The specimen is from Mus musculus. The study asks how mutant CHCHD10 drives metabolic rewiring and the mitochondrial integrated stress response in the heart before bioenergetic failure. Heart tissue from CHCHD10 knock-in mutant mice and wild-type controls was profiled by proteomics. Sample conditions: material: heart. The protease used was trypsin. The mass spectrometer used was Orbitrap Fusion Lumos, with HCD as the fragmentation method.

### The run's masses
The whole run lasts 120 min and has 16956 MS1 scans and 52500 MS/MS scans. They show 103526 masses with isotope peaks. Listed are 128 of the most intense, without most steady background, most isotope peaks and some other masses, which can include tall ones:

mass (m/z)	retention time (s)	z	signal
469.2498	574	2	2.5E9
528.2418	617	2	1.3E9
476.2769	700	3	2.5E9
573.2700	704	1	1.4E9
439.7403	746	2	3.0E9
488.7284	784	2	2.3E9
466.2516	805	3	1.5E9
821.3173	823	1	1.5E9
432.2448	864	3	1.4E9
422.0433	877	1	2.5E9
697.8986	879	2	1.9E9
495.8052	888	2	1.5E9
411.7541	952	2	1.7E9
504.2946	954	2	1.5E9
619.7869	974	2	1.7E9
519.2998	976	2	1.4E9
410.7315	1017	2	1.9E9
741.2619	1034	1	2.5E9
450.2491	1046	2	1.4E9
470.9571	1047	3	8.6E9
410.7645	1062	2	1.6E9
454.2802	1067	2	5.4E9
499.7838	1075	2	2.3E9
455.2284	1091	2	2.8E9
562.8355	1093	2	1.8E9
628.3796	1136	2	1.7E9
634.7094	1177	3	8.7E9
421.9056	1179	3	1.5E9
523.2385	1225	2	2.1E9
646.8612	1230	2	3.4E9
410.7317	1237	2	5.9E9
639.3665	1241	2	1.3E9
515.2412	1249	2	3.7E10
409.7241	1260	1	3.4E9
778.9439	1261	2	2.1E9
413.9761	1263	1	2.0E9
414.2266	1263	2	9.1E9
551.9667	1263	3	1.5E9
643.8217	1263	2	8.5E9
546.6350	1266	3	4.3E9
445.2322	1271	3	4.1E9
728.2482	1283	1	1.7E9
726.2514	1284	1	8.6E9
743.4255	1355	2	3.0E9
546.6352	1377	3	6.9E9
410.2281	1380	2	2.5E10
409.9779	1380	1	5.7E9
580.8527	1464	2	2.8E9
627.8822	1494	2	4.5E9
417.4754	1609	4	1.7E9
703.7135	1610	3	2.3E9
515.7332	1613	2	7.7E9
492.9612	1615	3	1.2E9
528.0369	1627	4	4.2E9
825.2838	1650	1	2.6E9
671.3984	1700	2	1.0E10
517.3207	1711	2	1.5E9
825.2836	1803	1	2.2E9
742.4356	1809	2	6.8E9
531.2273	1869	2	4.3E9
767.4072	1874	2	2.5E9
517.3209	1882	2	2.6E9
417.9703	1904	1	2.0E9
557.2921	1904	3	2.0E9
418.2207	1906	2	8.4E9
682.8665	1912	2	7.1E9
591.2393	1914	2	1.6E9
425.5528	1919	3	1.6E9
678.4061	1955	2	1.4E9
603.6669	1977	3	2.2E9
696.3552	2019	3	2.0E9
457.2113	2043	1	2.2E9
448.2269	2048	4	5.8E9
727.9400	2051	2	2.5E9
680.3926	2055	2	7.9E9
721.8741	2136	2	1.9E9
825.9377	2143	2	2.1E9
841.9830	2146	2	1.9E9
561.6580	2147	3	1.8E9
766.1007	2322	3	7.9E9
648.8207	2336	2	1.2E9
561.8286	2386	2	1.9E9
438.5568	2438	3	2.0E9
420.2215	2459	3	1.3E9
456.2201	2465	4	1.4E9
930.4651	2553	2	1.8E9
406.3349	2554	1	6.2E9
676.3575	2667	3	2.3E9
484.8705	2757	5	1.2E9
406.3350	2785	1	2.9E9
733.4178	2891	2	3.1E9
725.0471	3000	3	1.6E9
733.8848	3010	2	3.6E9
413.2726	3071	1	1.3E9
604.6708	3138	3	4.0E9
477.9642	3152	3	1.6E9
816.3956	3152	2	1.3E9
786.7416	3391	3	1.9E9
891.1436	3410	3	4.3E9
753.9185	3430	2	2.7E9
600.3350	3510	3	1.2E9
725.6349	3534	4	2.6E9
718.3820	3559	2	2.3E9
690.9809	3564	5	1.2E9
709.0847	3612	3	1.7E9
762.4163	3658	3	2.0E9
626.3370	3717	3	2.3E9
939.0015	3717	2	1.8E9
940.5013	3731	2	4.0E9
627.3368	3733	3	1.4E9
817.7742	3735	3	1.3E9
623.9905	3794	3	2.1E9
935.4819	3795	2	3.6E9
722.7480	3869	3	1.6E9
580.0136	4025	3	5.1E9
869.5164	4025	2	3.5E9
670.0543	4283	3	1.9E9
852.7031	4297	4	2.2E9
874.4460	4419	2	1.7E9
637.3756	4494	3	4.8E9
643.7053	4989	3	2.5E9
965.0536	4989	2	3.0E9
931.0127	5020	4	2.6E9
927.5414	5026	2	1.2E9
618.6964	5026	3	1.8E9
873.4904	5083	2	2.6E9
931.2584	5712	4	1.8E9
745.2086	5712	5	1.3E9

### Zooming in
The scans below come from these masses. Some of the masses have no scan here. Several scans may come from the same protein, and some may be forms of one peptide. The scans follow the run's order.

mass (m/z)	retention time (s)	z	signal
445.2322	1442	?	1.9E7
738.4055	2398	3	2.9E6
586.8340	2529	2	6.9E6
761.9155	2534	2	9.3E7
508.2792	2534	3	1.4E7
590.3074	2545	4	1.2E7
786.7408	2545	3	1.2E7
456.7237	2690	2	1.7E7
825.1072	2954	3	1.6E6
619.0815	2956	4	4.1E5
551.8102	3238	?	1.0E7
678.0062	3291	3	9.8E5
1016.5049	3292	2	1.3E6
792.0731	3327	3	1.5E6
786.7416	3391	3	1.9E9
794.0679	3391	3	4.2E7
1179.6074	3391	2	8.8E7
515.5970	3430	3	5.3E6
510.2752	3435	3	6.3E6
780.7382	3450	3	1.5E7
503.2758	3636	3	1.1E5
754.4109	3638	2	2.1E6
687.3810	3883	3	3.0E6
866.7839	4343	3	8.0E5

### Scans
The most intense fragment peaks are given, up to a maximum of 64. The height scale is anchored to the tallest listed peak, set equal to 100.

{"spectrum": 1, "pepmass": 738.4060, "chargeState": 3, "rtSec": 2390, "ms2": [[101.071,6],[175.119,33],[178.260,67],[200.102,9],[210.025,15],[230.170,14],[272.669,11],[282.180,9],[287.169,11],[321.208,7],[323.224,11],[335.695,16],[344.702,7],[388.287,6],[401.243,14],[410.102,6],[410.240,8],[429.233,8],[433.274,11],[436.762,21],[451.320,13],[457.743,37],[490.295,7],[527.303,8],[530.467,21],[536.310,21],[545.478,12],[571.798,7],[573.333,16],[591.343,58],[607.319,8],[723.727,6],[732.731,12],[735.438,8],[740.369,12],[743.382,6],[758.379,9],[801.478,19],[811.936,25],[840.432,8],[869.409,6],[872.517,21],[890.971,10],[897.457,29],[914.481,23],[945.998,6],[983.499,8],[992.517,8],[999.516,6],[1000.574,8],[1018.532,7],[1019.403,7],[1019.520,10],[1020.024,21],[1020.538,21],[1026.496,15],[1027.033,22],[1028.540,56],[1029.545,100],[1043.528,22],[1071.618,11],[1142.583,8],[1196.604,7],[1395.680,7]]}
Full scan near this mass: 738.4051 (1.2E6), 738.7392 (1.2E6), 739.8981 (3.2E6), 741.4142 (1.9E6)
Candidate: [+304.2071]-QGTPLAQAVEGPSENVRR
Conf.: almost certain
Source protein: Cytochrome b-c1 complex subunit 1, mitochondrial (Uqcrc1, Q9CZ13)
Explained peaks:
mz,ion
101.071,imm Q
175.119,y1
200.102,int. AQ
272.669,y4²⁺
282.180,int. PLA
410.240,int. PLAQ
429.233,y7²⁺
433.274,b1
457.743,y8²⁺
490.295,b2
527.303,y4-NH3
571.798,y10²⁺
573.333,b3-H2O
591.343,b3
607.319,y11²⁺
732.731,precursor-NH3³⁺
743.382,y6-NH3
801.478,b5
811.936,y15²⁺
840.432,y7-NH3
872.517,b6
890.971,y17²⁺
897.457,y8-NH3
914.481,y8
1000.574,b7
1026.496,y9-NH3
1043.528,y9
1071.618,b8
1142.583,y10
1196.604,y11-NH3

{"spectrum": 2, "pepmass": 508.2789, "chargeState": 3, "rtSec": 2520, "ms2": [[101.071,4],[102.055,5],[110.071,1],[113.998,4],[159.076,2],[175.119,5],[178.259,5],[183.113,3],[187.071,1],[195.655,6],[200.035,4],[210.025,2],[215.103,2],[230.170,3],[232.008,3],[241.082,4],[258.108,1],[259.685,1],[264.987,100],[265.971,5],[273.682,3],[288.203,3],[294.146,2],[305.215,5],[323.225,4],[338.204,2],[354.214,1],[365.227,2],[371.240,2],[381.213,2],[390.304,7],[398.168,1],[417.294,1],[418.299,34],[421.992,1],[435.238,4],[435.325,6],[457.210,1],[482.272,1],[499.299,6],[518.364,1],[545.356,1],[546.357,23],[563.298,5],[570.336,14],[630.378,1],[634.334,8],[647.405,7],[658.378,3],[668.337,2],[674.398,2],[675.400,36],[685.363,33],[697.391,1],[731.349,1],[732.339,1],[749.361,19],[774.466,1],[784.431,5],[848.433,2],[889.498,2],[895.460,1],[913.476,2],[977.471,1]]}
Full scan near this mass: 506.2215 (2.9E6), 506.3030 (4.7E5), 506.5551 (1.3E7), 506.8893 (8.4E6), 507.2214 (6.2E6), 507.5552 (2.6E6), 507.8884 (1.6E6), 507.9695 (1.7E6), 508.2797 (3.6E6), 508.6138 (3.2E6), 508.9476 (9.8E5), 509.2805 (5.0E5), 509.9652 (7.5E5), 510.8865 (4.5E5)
Candidate: [+304.2071]-IQEVDAQM[+15.9949]LR
Conf.: almost certain
Source protein: Cytochrome b-c1 complex subunit 1, mitochondrial (Uqcrc1, Q9CZ13)
Explained peaks:
mz,ion
101.071,imm Q
102.055,imm E
175.119,y1
288.203,y2
305.215,intact tag
371.240,y3-CH4SO
390.304,a1
418.299,b1
435.238,y3
499.299,y4-CH4SO
518.364,a2
546.357,b2
563.298,y4
570.336,y5-CH4SO
634.334,y5
647.405,a3
658.378,b3-NH3
675.400,b3
685.363,y6-CH4SO
731.349,y6-H2O
732.339,y6-NH3
749.361,y6
774.466,b4
784.431,y7-CH4SO
848.433,y7
889.498,b5
913.476,y8-CH4SO
977.471,y8

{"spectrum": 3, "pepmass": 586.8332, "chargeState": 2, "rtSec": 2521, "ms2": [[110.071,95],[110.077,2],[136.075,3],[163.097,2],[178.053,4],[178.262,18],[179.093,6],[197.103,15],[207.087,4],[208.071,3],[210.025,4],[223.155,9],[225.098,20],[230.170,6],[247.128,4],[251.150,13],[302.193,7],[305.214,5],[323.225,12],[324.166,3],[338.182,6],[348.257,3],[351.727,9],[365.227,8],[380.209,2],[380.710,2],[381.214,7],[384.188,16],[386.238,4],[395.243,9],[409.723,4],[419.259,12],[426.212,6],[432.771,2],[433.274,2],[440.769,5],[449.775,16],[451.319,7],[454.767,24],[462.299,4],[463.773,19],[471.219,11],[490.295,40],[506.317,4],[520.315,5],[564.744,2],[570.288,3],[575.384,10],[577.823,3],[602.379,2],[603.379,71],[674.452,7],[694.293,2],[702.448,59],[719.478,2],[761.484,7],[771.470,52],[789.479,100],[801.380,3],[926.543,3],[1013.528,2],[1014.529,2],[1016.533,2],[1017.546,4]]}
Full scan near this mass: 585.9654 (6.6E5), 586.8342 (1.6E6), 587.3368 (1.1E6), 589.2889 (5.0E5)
Candidate: [+304.2071]-NALVSHLD
Conf.: almost certain
Source protein: Cytochrome b-c1 complex subunit 1, mitochondrial (Uqcrc1, Q9CZ13)
Explained peaks:
mz,ion
110.071,imm H
197.103,int. SH-CO
207.087,int. SH-H2O
223.155,int. HL-CO
225.098,int. SH
247.128,y2
251.150,int. HL
305.214,intact tag
324.166,int. VSH
338.182,int. SHL
384.188,y3
419.259,b1
454.767,b6-H2O²⁺
462.299,a2
463.773,b6²⁺
471.219,y4
490.295,b2
520.315,b7²⁺
570.288,y5
575.384,a3
577.823,precursor-H2O²⁺
603.379,b3
674.452,a4
702.448,b4
761.484,a5
771.470,b5-H2O
789.479,b5
926.543,b6

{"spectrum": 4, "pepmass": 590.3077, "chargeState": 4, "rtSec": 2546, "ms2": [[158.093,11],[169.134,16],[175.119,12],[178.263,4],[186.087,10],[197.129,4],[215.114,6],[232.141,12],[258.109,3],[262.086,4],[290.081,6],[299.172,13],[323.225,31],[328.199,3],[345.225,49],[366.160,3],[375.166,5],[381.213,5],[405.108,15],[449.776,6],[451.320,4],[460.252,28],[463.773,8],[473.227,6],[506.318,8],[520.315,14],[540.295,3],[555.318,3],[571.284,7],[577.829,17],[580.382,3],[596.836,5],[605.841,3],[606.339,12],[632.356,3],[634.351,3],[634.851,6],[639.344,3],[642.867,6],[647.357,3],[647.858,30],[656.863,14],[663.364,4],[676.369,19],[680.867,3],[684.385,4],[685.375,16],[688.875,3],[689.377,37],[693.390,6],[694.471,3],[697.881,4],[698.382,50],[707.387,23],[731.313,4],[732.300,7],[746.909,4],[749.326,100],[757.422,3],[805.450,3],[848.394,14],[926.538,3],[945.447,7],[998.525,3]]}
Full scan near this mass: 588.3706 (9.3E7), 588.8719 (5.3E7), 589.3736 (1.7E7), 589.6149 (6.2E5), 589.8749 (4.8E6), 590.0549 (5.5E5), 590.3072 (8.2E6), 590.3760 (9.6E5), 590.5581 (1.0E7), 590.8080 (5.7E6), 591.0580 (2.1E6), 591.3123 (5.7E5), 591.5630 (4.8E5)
Against scan 3, this peptide measures about 1185.55 Da heavier. Recurring here: that scan's b6, b6²⁺ and b7²⁺.
Candidate: [+304.2071]-NALVSHLDGTTPVC[+57.0215]EDIGR
Conf.: almost certain
Source protein: Cytochrome b-c1 complex subunit 1, mitochondrial (Uqcrc1, Q9CZ13)
Explained peaks:
mz,ion
158.093,y1-NH3
169.134,int. PV-CO
175.119,y1
197.129,int. PV
215.114,y2-NH3
232.141,y2
262.086,int. C[+57.0215]E-CO
290.081,int. C[+57.0215]E
328.199,y3-NH3
345.225,y3
366.160,y6-H2O²⁺
375.166,y6²⁺
405.108,int. C[+57.0215]ED
460.252,y4
463.773,b6²⁺
473.227,y8²⁺
520.315,b7²⁺
571.284,y5-H2O
577.829,b8²⁺
606.339,b9²⁺
647.858,b10-H2O²⁺
656.863,b10²⁺
698.382,b11-H2O²⁺
707.387,b11²⁺
731.313,y6-H2O
732.300,y6-NH3
746.909,b12-H2O²⁺
749.326,y6
805.450,b13²⁺
848.394,y7
926.538,b6
945.447,y8

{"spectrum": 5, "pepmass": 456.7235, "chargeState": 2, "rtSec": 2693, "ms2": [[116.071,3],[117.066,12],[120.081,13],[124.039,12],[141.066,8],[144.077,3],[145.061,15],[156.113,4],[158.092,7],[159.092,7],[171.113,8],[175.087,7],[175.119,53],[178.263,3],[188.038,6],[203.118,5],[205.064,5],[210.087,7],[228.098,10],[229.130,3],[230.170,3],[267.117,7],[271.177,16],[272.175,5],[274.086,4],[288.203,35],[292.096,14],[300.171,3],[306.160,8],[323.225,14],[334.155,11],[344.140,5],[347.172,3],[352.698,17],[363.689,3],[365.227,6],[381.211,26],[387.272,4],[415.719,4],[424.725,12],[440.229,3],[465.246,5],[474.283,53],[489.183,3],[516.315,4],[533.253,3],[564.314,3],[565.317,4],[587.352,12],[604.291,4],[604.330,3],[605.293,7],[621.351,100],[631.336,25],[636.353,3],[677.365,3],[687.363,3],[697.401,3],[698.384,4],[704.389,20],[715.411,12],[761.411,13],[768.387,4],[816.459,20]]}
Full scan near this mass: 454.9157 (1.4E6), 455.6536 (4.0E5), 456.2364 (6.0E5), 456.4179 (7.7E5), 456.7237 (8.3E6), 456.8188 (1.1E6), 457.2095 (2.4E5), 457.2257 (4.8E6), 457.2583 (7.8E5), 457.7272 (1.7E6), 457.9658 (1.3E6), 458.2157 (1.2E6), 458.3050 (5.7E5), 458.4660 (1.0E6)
Candidate: SGM[+15.9949]FWLR
Conf.: almost certain
Source protein: Cytochrome b-c1 complex subunit 1, mitochondrial (Uqcrc1, Q9CZ13)
Explained peaks:
mz,ion
117.066,a2
120.081,imm F
145.061,b2
158.092,y1-NH3
159.092,imm W
175.119,y1
205.064,int. GM[+15.9949]
228.098,b3-CH4SO
271.177,y2-NH3
272.175,int. WL-CO
274.086,b3-H2O
288.203,y2
292.096,b3
300.171,int. WL
306.160,int. FW-CO
334.155,int. FW
424.725,precursor-CH4SO²⁺
474.283,y3
604.330,y4-NH3
621.351,y4
704.389,y5-CH4SO
761.411,y6-CH4SO
768.387,y5

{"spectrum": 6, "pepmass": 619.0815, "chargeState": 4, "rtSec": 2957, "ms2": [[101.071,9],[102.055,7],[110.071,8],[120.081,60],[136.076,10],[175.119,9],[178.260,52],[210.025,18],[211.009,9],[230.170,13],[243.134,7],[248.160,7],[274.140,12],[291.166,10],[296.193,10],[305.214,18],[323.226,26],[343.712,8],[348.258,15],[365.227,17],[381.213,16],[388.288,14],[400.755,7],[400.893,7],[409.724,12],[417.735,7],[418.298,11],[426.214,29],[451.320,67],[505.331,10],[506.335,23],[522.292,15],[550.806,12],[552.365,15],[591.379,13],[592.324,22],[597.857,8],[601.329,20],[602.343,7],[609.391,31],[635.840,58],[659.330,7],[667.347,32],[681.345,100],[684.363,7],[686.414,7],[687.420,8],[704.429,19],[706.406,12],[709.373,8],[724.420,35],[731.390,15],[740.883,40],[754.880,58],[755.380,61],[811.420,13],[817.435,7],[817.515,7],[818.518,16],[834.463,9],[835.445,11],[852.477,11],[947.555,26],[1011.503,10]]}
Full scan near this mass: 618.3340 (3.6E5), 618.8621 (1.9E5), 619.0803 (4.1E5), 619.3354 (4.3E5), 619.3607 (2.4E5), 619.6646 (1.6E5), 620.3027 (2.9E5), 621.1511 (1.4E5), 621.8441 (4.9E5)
Candidate: [+304.2071]-QEREPVGTC[+57.0215]FLQDGTK[+304.2071]
Conf.: almost certain
Source protein: Integrin alpha-V (Itgav, P43406)
Explained peaks:
mz,ion
101.071,imm Q
102.055,imm E
120.081,imm F
296.193,y3-H2O²⁺
305.214,intact tag
417.735,y5-H2O²⁺
451.320,y1
522.292,b6²⁺
550.806,b7²⁺
552.365,y2
591.379,y3-H2O
592.324,b8-H2O²⁺
601.329,b8²⁺
609.391,y3
681.345,b9²⁺
706.406,y4-H2O
724.420,y4
754.880,b10²⁺
755.380,b10²⁺ 13C
811.420,b11²⁺
834.463,y5-H2O
835.445,y5-NH3
852.477,y5
947.555,y6-H2O

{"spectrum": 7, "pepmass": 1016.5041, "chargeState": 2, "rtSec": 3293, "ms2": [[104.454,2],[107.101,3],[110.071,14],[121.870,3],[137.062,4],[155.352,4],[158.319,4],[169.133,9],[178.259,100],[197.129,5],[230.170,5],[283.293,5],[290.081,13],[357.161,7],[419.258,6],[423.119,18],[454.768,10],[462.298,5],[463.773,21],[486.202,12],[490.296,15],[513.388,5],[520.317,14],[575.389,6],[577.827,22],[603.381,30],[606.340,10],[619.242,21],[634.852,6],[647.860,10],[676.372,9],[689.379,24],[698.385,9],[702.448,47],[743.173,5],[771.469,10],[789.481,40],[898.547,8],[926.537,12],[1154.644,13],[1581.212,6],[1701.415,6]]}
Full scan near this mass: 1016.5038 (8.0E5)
Relative to scan 4, this peptide measures about 326.21 Da lighter. Shared peaks include scan 4's b6, b8²⁺ and b9²⁺. Moved by the same mass: scan 4's y6 to 423.119 (y3 here), y8 to 619.242 (y5 here).
Candidate: [+304.2071]-NALVSHLDGTTPVC[+57.0215]ED
Conf.: almost certain
Source protein: Cytochrome b-c1 complex subunit 1, mitochondrial (Uqcrc1, Q9CZ13)
Explained peaks:
mz,ion
110.071,imm H
169.133,int. PV-CO
197.129,int. PV
290.081,int. C[+57.0215]E
357.161,int. PVC[+57.0215]
419.258,b1
423.119,y3
462.298,a2
486.202,int. PVC[+57.0215]E
490.296,b2
575.389,a3
577.827,b8²⁺
603.381,b3
606.340,b9²⁺
619.242,y5
647.860,b10-H2O²⁺
698.385,b11-H2O²⁺
702.448,b4
771.469,b5-H2O
789.481,b5
898.547,a6
926.537,b6
1154.644,b8

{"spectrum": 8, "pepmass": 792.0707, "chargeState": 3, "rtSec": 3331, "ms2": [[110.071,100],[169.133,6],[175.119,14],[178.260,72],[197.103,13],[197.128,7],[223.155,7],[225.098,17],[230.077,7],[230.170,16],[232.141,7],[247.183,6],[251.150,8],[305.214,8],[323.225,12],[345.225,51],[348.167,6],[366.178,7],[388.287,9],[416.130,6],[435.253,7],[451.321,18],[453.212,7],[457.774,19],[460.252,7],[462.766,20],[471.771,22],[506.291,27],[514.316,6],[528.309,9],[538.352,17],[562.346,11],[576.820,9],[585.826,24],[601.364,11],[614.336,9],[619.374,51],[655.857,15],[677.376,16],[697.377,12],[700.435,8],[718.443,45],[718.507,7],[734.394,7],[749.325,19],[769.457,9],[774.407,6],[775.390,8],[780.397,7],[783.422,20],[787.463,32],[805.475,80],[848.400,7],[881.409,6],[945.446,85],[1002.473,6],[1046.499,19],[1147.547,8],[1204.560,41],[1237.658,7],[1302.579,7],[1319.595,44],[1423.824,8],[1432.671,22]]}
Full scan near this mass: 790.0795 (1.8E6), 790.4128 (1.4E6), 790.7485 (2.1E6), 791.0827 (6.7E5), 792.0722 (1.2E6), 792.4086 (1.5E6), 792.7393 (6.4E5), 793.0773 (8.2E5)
Candidate: unassigned

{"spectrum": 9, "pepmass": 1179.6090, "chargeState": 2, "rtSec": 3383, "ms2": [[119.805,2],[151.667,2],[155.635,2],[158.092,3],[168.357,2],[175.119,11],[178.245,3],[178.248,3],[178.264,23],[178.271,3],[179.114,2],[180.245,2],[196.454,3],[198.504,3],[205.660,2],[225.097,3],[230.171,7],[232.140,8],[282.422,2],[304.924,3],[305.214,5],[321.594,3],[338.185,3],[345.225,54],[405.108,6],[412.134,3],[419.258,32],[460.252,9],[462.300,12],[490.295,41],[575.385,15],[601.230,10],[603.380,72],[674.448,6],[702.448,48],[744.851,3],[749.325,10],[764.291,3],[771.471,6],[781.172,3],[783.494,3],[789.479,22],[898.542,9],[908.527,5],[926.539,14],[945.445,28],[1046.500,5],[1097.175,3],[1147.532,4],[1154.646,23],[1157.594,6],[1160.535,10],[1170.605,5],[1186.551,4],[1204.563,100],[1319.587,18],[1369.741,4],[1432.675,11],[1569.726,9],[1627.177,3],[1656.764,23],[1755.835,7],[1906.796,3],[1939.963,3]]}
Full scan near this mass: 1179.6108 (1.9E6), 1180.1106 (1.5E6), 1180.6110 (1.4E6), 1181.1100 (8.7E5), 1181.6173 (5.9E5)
Same neutral mass as scan 4, at another charge, but 14 min later. Shared peaks include scan 4's b6, y1, y2, y3, y4, y6 and y8.
Candidate: [+304.2071]-NALVSHLDGTTPVC[+57.0215]EDIGR
Conf.: almost certain
Source protein: Cytochrome b-c1 complex subunit 1, mitochondrial (Uqcrc1, Q9CZ13)
Explained peaks:
mz,ion
158.092,y1-NH3
175.119,y1
225.097,int. SH
232.140,y2
305.214,intact tag
338.185,int. SHL
345.225,y3
405.108,int. C[+57.0215]ED
419.258,b1
460.252,y4
462.300,a2
490.295,b2
575.385,a3
601.230,int. PVC[+57.0215]ED
603.380,b3
674.448,a4
702.448,b4
749.325,y6
771.471,b5-H2O
789.479,b5
898.542,a6
908.527,b6-H2O
926.539,b6
945.445,y8
1046.500,y9
1147.532,y10
1154.646,b8
1170.605,precursor-H2O²⁺
1186.551,y11-H2O
1204.563,y11
1319.587,y12
1432.675,y13
1569.726,y14
1656.764,y15
1755.835,y16
1939.963,y18

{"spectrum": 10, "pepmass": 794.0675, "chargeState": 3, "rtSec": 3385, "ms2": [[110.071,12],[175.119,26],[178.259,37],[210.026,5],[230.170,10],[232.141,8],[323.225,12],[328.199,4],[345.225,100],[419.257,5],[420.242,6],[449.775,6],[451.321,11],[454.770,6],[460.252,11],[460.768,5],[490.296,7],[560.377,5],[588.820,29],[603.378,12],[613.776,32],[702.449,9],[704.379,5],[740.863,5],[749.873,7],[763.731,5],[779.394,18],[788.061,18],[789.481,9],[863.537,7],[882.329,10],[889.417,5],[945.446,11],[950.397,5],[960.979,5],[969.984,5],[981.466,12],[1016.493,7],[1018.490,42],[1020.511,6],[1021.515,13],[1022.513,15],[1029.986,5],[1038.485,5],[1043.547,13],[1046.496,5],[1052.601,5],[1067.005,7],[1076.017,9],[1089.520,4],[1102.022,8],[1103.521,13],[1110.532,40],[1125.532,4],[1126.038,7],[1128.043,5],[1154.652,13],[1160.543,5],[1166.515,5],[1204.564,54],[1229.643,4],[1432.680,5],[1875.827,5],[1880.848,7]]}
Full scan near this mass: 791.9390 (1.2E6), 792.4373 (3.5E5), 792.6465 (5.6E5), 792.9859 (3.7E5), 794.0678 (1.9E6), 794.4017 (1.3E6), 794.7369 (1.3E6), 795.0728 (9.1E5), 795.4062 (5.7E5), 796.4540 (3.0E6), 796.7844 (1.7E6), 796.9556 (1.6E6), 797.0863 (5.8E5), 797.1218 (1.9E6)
Against scan 9, the neutral mass is about 21.98 Da heavier. The peaks in common include scan 9's b5, y1, y2, y3, y4, y8, y9 and y11.
Candidate: [+304.2071]-NALVSHLDGTTPVC[+57.0215]EDIGR plus a sodium ion in place of a proton (+21.982 Da), site not determined
Conf.: highly likely
Source protein: Cytochrome b-c1 complex subunit 1, mitochondrial (Uqcrc1, Q9CZ13)
Explained peaks:
mz,ion
110.071,imm H
175.119,y1
232.141,y2
328.199,y3-NH3
345.225,y3
419.257,b1
454.770,b6-H2O²⁺
460.252,y4
490.296,b2
588.820,b8²⁺
603.378,b3
702.449,b4
788.061,precursor-H2O³⁺
789.481,b5
889.417,y16²⁺
945.446,y8
960.979,b15²⁺
981.466,y18²⁺
1018.490,b16²⁺
1046.496,y9
1204.564,y11

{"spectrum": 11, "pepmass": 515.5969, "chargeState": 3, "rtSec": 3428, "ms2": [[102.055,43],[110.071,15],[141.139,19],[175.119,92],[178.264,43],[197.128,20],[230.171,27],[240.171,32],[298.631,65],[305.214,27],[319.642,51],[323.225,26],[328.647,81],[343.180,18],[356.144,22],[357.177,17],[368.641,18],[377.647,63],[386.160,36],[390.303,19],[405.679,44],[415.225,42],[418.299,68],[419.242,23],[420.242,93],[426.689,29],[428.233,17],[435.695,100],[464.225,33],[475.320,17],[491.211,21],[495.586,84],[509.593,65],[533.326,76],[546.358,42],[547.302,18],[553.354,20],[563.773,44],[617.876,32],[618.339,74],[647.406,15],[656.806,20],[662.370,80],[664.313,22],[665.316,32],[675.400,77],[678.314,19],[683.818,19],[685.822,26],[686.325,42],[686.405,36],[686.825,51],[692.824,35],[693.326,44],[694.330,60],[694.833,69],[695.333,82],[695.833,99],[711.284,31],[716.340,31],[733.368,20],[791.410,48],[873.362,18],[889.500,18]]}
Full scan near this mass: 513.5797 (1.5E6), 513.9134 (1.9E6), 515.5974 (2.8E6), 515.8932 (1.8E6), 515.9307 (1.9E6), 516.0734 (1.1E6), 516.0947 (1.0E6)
Compared with scan 2, this peptide measures about 21.95 Da heavier. Recurring here: that scan's b1, b2, b3 and y1.
Candidate: [+304.2071]-IQEVDAQMLR with a calcium ion in place of two protons (+37.947 Da); the site is not settled
Conf.: highly likely
Source protein: Cytochrome b-c1 complex subunit 1, mitochondrial (Uqcrc1, Q9CZ13)
Explained peaks:
mz,ion
102.055,imm E
175.119,y1
305.214,intact tag
357.177,int. QEV
377.647,y6-NH3²⁺
386.160,y6²⁺
390.303,a1
418.299,b1
419.242,y3
426.689,y7-H2O²⁺
435.695,y7²⁺
491.211,y8-H2O²⁺
509.593,precursor-H2O³⁺
546.358,b2
547.302,y4
618.339,y5
647.406,a3
675.400,b3

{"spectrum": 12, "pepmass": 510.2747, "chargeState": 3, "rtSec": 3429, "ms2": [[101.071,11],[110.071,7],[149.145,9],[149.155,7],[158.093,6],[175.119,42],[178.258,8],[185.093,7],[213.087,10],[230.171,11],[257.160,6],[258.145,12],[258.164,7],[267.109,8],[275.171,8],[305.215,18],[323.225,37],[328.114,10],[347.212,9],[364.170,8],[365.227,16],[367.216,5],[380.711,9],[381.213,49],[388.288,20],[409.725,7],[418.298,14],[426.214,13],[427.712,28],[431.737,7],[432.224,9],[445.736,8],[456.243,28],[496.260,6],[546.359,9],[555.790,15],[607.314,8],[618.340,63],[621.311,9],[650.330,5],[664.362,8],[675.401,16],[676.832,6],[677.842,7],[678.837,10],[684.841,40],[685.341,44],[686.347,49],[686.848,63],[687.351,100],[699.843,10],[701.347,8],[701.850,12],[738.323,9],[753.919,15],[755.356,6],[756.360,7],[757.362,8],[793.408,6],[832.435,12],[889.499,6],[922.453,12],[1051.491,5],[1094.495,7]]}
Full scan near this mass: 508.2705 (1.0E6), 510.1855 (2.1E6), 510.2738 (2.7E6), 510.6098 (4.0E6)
Against scan 2, the neutral mass is about 5.99 Da heavier. Recurring here: scan 2's b1, b2, b3 and y1. Shifted by that mass: that scan's y6 to 755.356.
Candidate: [+304.2071]-IQEVDAQMLR plus a sodium ion in place of a proton (+21.982 Da), site not determined
Conf.: highly likely
Source protein: Cytochrome b-c1 complex subunit 1, mitochondrial (Uqcrc1, Q9CZ13)
Explained peaks:
mz,ion
101.071,imm Q
158.093,y1-NH3
175.119,y1
305.215,intact tag
418.298,b1
427.712,y7²⁺
546.359,b2
618.340,y5
675.401,b3
738.323,y6-NH3
755.356,y6
1094.495,y9-NH3

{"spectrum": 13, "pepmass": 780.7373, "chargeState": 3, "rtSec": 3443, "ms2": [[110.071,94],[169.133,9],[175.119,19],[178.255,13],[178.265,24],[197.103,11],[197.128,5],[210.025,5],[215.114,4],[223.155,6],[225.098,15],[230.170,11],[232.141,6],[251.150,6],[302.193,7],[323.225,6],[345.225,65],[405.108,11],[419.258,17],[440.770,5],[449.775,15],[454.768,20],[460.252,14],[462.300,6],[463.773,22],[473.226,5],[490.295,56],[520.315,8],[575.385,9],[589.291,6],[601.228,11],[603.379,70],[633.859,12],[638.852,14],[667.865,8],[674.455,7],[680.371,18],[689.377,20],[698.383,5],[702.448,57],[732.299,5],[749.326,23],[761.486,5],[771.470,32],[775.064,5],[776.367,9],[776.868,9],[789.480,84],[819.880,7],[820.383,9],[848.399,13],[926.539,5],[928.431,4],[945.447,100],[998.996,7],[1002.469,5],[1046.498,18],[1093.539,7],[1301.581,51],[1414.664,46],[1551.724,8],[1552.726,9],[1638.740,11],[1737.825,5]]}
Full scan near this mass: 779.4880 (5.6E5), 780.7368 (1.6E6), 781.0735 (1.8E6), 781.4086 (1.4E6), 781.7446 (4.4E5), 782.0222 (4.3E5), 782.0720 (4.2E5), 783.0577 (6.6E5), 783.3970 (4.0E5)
Candidate: [+304.2071]-NALVSHLD[-18.0106]GTTPVC[+57.0215]EDIGR
Conf.: about even
Close rivals: [+304.2071]-NALVSHLDGT[-18.0106]TPVC[+57.0215]EDIGR, about even
Source protein: Cytochrome b-c1 complex subunit 1, mitochondrial (Uqcrc1, Q9CZ13)
Explained peaks (first sequence):
mz,ion
110.071,imm H
169.133,int. PV-CO
175.119,y1
197.103,int. SH-CO
197.128,int. PV
215.114,y2-NH3
223.155,int. HL-CO
225.098,int. SH
232.141,y2
251.150,int. HL
345.225,y3
405.108,int. C[+57.0215]ED
419.258,b1
454.768,b6-H2O²⁺
460.252,y4
462.300,a2
463.773,b6²⁺
473.226,y8²⁺
490.295,b2
520.315,b7²⁺
575.385,a3
589.291,y5
601.228,int. PVC[+57.0215]ED
603.379,b3
638.852,b10-H2O²⁺
674.455,a4
689.377,b11-H2O²⁺
698.383,b11²⁺
702.448,b4
732.299,y6-NH3
749.326,y6
761.486,a5
771.470,b5-H2O
775.064,precursor-NH3³⁺
776.367,y14²⁺
776.868,y14²⁺ 13C
789.480,b5
819.880,y15²⁺
820.383,y15²⁺ 13C
848.399,y7
926.539,b6
945.447,y8
1046.498,y9
1301.581,y12
1414.664,y13
1551.724,y14
1552.726,y14 13C
1737.825,y16

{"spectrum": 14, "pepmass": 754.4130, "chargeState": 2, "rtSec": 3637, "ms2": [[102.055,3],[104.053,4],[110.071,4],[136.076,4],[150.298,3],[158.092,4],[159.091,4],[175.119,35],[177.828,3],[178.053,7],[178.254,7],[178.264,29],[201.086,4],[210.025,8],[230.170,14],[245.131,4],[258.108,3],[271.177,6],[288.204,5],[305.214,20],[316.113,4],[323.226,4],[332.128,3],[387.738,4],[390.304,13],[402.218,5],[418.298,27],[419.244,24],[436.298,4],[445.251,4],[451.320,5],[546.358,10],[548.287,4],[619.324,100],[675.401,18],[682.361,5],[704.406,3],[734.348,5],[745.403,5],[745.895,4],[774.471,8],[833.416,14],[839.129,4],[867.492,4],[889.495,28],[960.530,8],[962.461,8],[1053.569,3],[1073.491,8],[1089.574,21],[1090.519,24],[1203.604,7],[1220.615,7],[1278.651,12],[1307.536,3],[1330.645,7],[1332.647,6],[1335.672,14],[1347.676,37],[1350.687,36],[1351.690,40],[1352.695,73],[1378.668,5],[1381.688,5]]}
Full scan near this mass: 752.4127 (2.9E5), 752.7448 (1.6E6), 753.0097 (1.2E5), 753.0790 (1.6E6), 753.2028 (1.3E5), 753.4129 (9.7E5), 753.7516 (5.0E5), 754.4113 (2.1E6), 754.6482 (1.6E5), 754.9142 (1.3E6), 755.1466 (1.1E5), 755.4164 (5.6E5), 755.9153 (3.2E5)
Against scan 2, this peptide measures about 15.00 Da lighter. Recurring here: scan 2's b1, b2, b3, b4, b5, y1 and y2. Shifted by that mass: that scan's y4 to 548.287, y5 to 619.324, y6 to 734.348, y7 to 833.416, y8 to 962.461.
Candidate: [+304.2071]-IQEVDAQ[+0.9840]MLR
Conf.: almost certain
Source protein: Cytochrome b-c1 complex subunit 1, mitochondrial (Uqcrc1, Q9CZ13)
Explained peaks:
mz,ion
102.055,imm E
104.053,imm M
158.092,y1-NH3
175.119,y1
201.086,int. AQ[+0.9840]
245.131,int. ML
258.108,int. QE
271.177,y2-NH3
288.204,y2
305.214,intact tag
316.113,int. DAQ[+0.9840]
332.128,int. AQ[+0.9840]M
390.304,a1
402.218,y3-NH3
418.298,b1
419.244,y3
546.358,b2
548.287,y4
619.324,y5
675.401,b3
734.348,y6
745.403,precursor-H2O²⁺
745.895,precursor-NH3²⁺
774.471,b4
833.416,y7
889.495,b5
960.530,b6
962.461,y8
1073.491,y9-NH3
1089.574,b7
1090.519,y9
1220.615,b8

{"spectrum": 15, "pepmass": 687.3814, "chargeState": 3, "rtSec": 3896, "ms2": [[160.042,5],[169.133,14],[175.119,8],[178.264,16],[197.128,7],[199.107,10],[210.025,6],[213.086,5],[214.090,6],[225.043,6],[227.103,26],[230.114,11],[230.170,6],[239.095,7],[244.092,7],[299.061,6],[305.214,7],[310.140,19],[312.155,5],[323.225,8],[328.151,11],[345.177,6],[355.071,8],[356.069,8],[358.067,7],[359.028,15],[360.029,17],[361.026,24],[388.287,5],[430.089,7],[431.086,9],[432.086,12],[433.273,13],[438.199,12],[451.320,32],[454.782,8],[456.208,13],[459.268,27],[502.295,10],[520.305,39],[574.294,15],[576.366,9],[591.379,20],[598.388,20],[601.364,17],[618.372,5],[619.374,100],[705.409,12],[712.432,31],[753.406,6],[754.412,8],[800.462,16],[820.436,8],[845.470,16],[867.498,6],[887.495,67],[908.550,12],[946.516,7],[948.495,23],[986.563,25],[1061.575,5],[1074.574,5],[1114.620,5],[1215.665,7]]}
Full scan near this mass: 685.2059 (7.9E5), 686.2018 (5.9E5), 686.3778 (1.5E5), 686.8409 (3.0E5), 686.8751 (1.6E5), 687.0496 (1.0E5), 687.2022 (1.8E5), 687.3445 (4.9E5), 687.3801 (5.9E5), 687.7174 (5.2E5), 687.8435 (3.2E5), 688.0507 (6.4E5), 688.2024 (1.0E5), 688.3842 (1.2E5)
Candidate: [+304.2071]-QSVPETQVSILDNGLR
Conf.: almost certain
Source protein: Cytochrome b-c1 complex subunit 1, mitochondrial (Uqcrc1, Q9CZ13)
Explained peaks:
mz,ion
169.133,int. VP-CO
175.119,y1
197.128,int. VP
199.107,int. PE-CO
227.103,int. PE
230.114,int. TQ
305.214,intact tag
310.140,int. PET-H2O
328.151,int. PET
433.273,b1
456.208,int. PETQ
459.268,y4
502.295,b2-H2O
520.305,b2
574.294,y5
591.379,a3
601.364,b3-H2O
619.374,b3
800.462,y7
845.470,b5
887.495,y8
946.516,b6
986.563,y9
1074.574,b7
1114.620,y10
1215.665,y11

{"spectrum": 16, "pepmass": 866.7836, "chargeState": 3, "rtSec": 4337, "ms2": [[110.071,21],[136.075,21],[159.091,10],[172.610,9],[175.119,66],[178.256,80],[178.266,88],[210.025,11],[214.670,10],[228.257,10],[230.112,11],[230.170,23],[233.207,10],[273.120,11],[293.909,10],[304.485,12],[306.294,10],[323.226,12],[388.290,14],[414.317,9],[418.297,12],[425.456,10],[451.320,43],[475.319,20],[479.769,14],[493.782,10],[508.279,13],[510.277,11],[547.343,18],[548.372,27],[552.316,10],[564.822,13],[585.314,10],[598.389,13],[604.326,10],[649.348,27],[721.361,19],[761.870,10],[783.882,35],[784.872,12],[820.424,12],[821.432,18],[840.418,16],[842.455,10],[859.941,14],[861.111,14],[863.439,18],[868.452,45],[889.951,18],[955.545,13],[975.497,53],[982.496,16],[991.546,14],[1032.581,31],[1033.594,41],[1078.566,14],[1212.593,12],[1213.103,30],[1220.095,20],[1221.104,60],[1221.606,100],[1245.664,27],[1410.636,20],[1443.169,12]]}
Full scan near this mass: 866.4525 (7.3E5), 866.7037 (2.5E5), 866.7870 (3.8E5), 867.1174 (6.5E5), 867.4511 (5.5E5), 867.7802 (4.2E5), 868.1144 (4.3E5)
Candidate: [+304.2071]-GATDVDRN[+0.9840]GYPDLVVGAFGVDR
Conf.: about even
Source protein: Integrin alpha-V (Itgav, P43406), if the peptide is right
Explained peaks:
mz,ion
136.075,imm Y
175.119,y1
273.120,y2-NH3
508.279,y10-NH3²⁺
510.277,b7²⁺
649.348,b4
721.361,y7
783.882,b12²⁺
820.424,y8
840.418,b13²⁺
859.941,y16-NH3²⁺
861.111,precursor-NH3³⁺
863.439,b6
868.452,y16²⁺
889.951,b14²⁺
975.497,y18²⁺
1032.581,y10
1212.593,b21²⁺
1213.103,b21²⁺ 13C

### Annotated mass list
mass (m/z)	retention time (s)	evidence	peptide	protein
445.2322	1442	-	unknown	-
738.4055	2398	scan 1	[+304.2071]-QGTPLAQAVEGPSENVRR	Uqcrc1
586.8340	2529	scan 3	[+304.2071]-NALVSHLD	Uqcrc1
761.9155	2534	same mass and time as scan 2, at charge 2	[+304.2071]-IQEVDAQM[+15.9949]LR	Uqcrc1
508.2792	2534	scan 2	[+304.2071]-IQEVDAQM[+15.9949]LR	Uqcrc1
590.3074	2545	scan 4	[+304.2071]-NALVSHLDGTTPVC[+57.0215]EDIGR	Uqcrc1
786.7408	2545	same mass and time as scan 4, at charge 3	[+304.2071]-NALVSHLDGTTPVC[+57.0215]EDIGR	Uqcrc1
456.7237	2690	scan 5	SGM[+15.9949]FWLR	Uqcrc1
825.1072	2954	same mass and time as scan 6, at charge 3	[+304.2071]-QEREPVGTC[+57.0215]FLQDGTK[+304.2071]	Itgav
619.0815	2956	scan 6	[+304.2071]-QEREPVGTC[+57.0215]FLQDGTK[+304.2071]	Itgav
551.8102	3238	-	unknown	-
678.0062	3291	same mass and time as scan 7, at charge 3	[+304.2071]-NALVSHLDGTTPVC[+57.0215]ED	Uqcrc1
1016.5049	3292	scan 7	[+304.2071]-NALVSHLDGTTPVC[+57.0215]ED	Uqcrc1
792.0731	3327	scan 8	unknown	-
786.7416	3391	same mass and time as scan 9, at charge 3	[+304.2071]-NALVSHLDGTTPVC[+57.0215]EDIGR	Uqcrc1
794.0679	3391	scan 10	[+304.2071]-NALVSHLDGTTPVC[+57.0215]EDIGR + a sodium ion in place of a proton (+21.982 Da) (site open)	Uqcrc1
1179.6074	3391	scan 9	[+304.2071]-NALVSHLDGTTPVC[+57.0215]EDIGR	Uqcrc1
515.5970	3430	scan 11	[+304.2071]-IQEVDAQMLR and a calcium ion in place of two protons (+37.947 Da), position not fixed by the fragments	Uqcrc1
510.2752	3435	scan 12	[+304.2071]-IQEVDAQMLR with a sodium ion in place of a proton (+21.982 Da) (unlocalised)	Uqcrc1
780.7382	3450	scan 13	[+304.2071]-NALVSHLD[-18.0106]GTTPVC[+57.0215]EDIGR (site uncertain)	Uqcrc1
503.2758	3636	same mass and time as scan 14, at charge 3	[+304.2071]-IQEVDAQ[+0.9840]MLR	Uqcrc1
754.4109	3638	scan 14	[+304.2071]-IQEVDAQ[+0.9840]MLR	Uqcrc1
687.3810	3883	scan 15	[+304.2071]-QSVPETQVSILDNGLR	Uqcrc1
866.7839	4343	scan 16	[+304.2071]-GATDVDRN[+0.9840]GYPDLVVGAFGVDR (only a guess)	Itgav, if the peptide is right

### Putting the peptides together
- Scans 1, 2, 3, 4, 5, 7, 9, 10, 11, 12, 13, 14 and 15: 7 peptides of Cytochrome b-c1 complex subunit 1, mitochondrial (Uqcrc1, Q9CZ13). These scans cover residues 43-58, 193-210, 397-415, 433-442 and 473-479 of its 480 residues.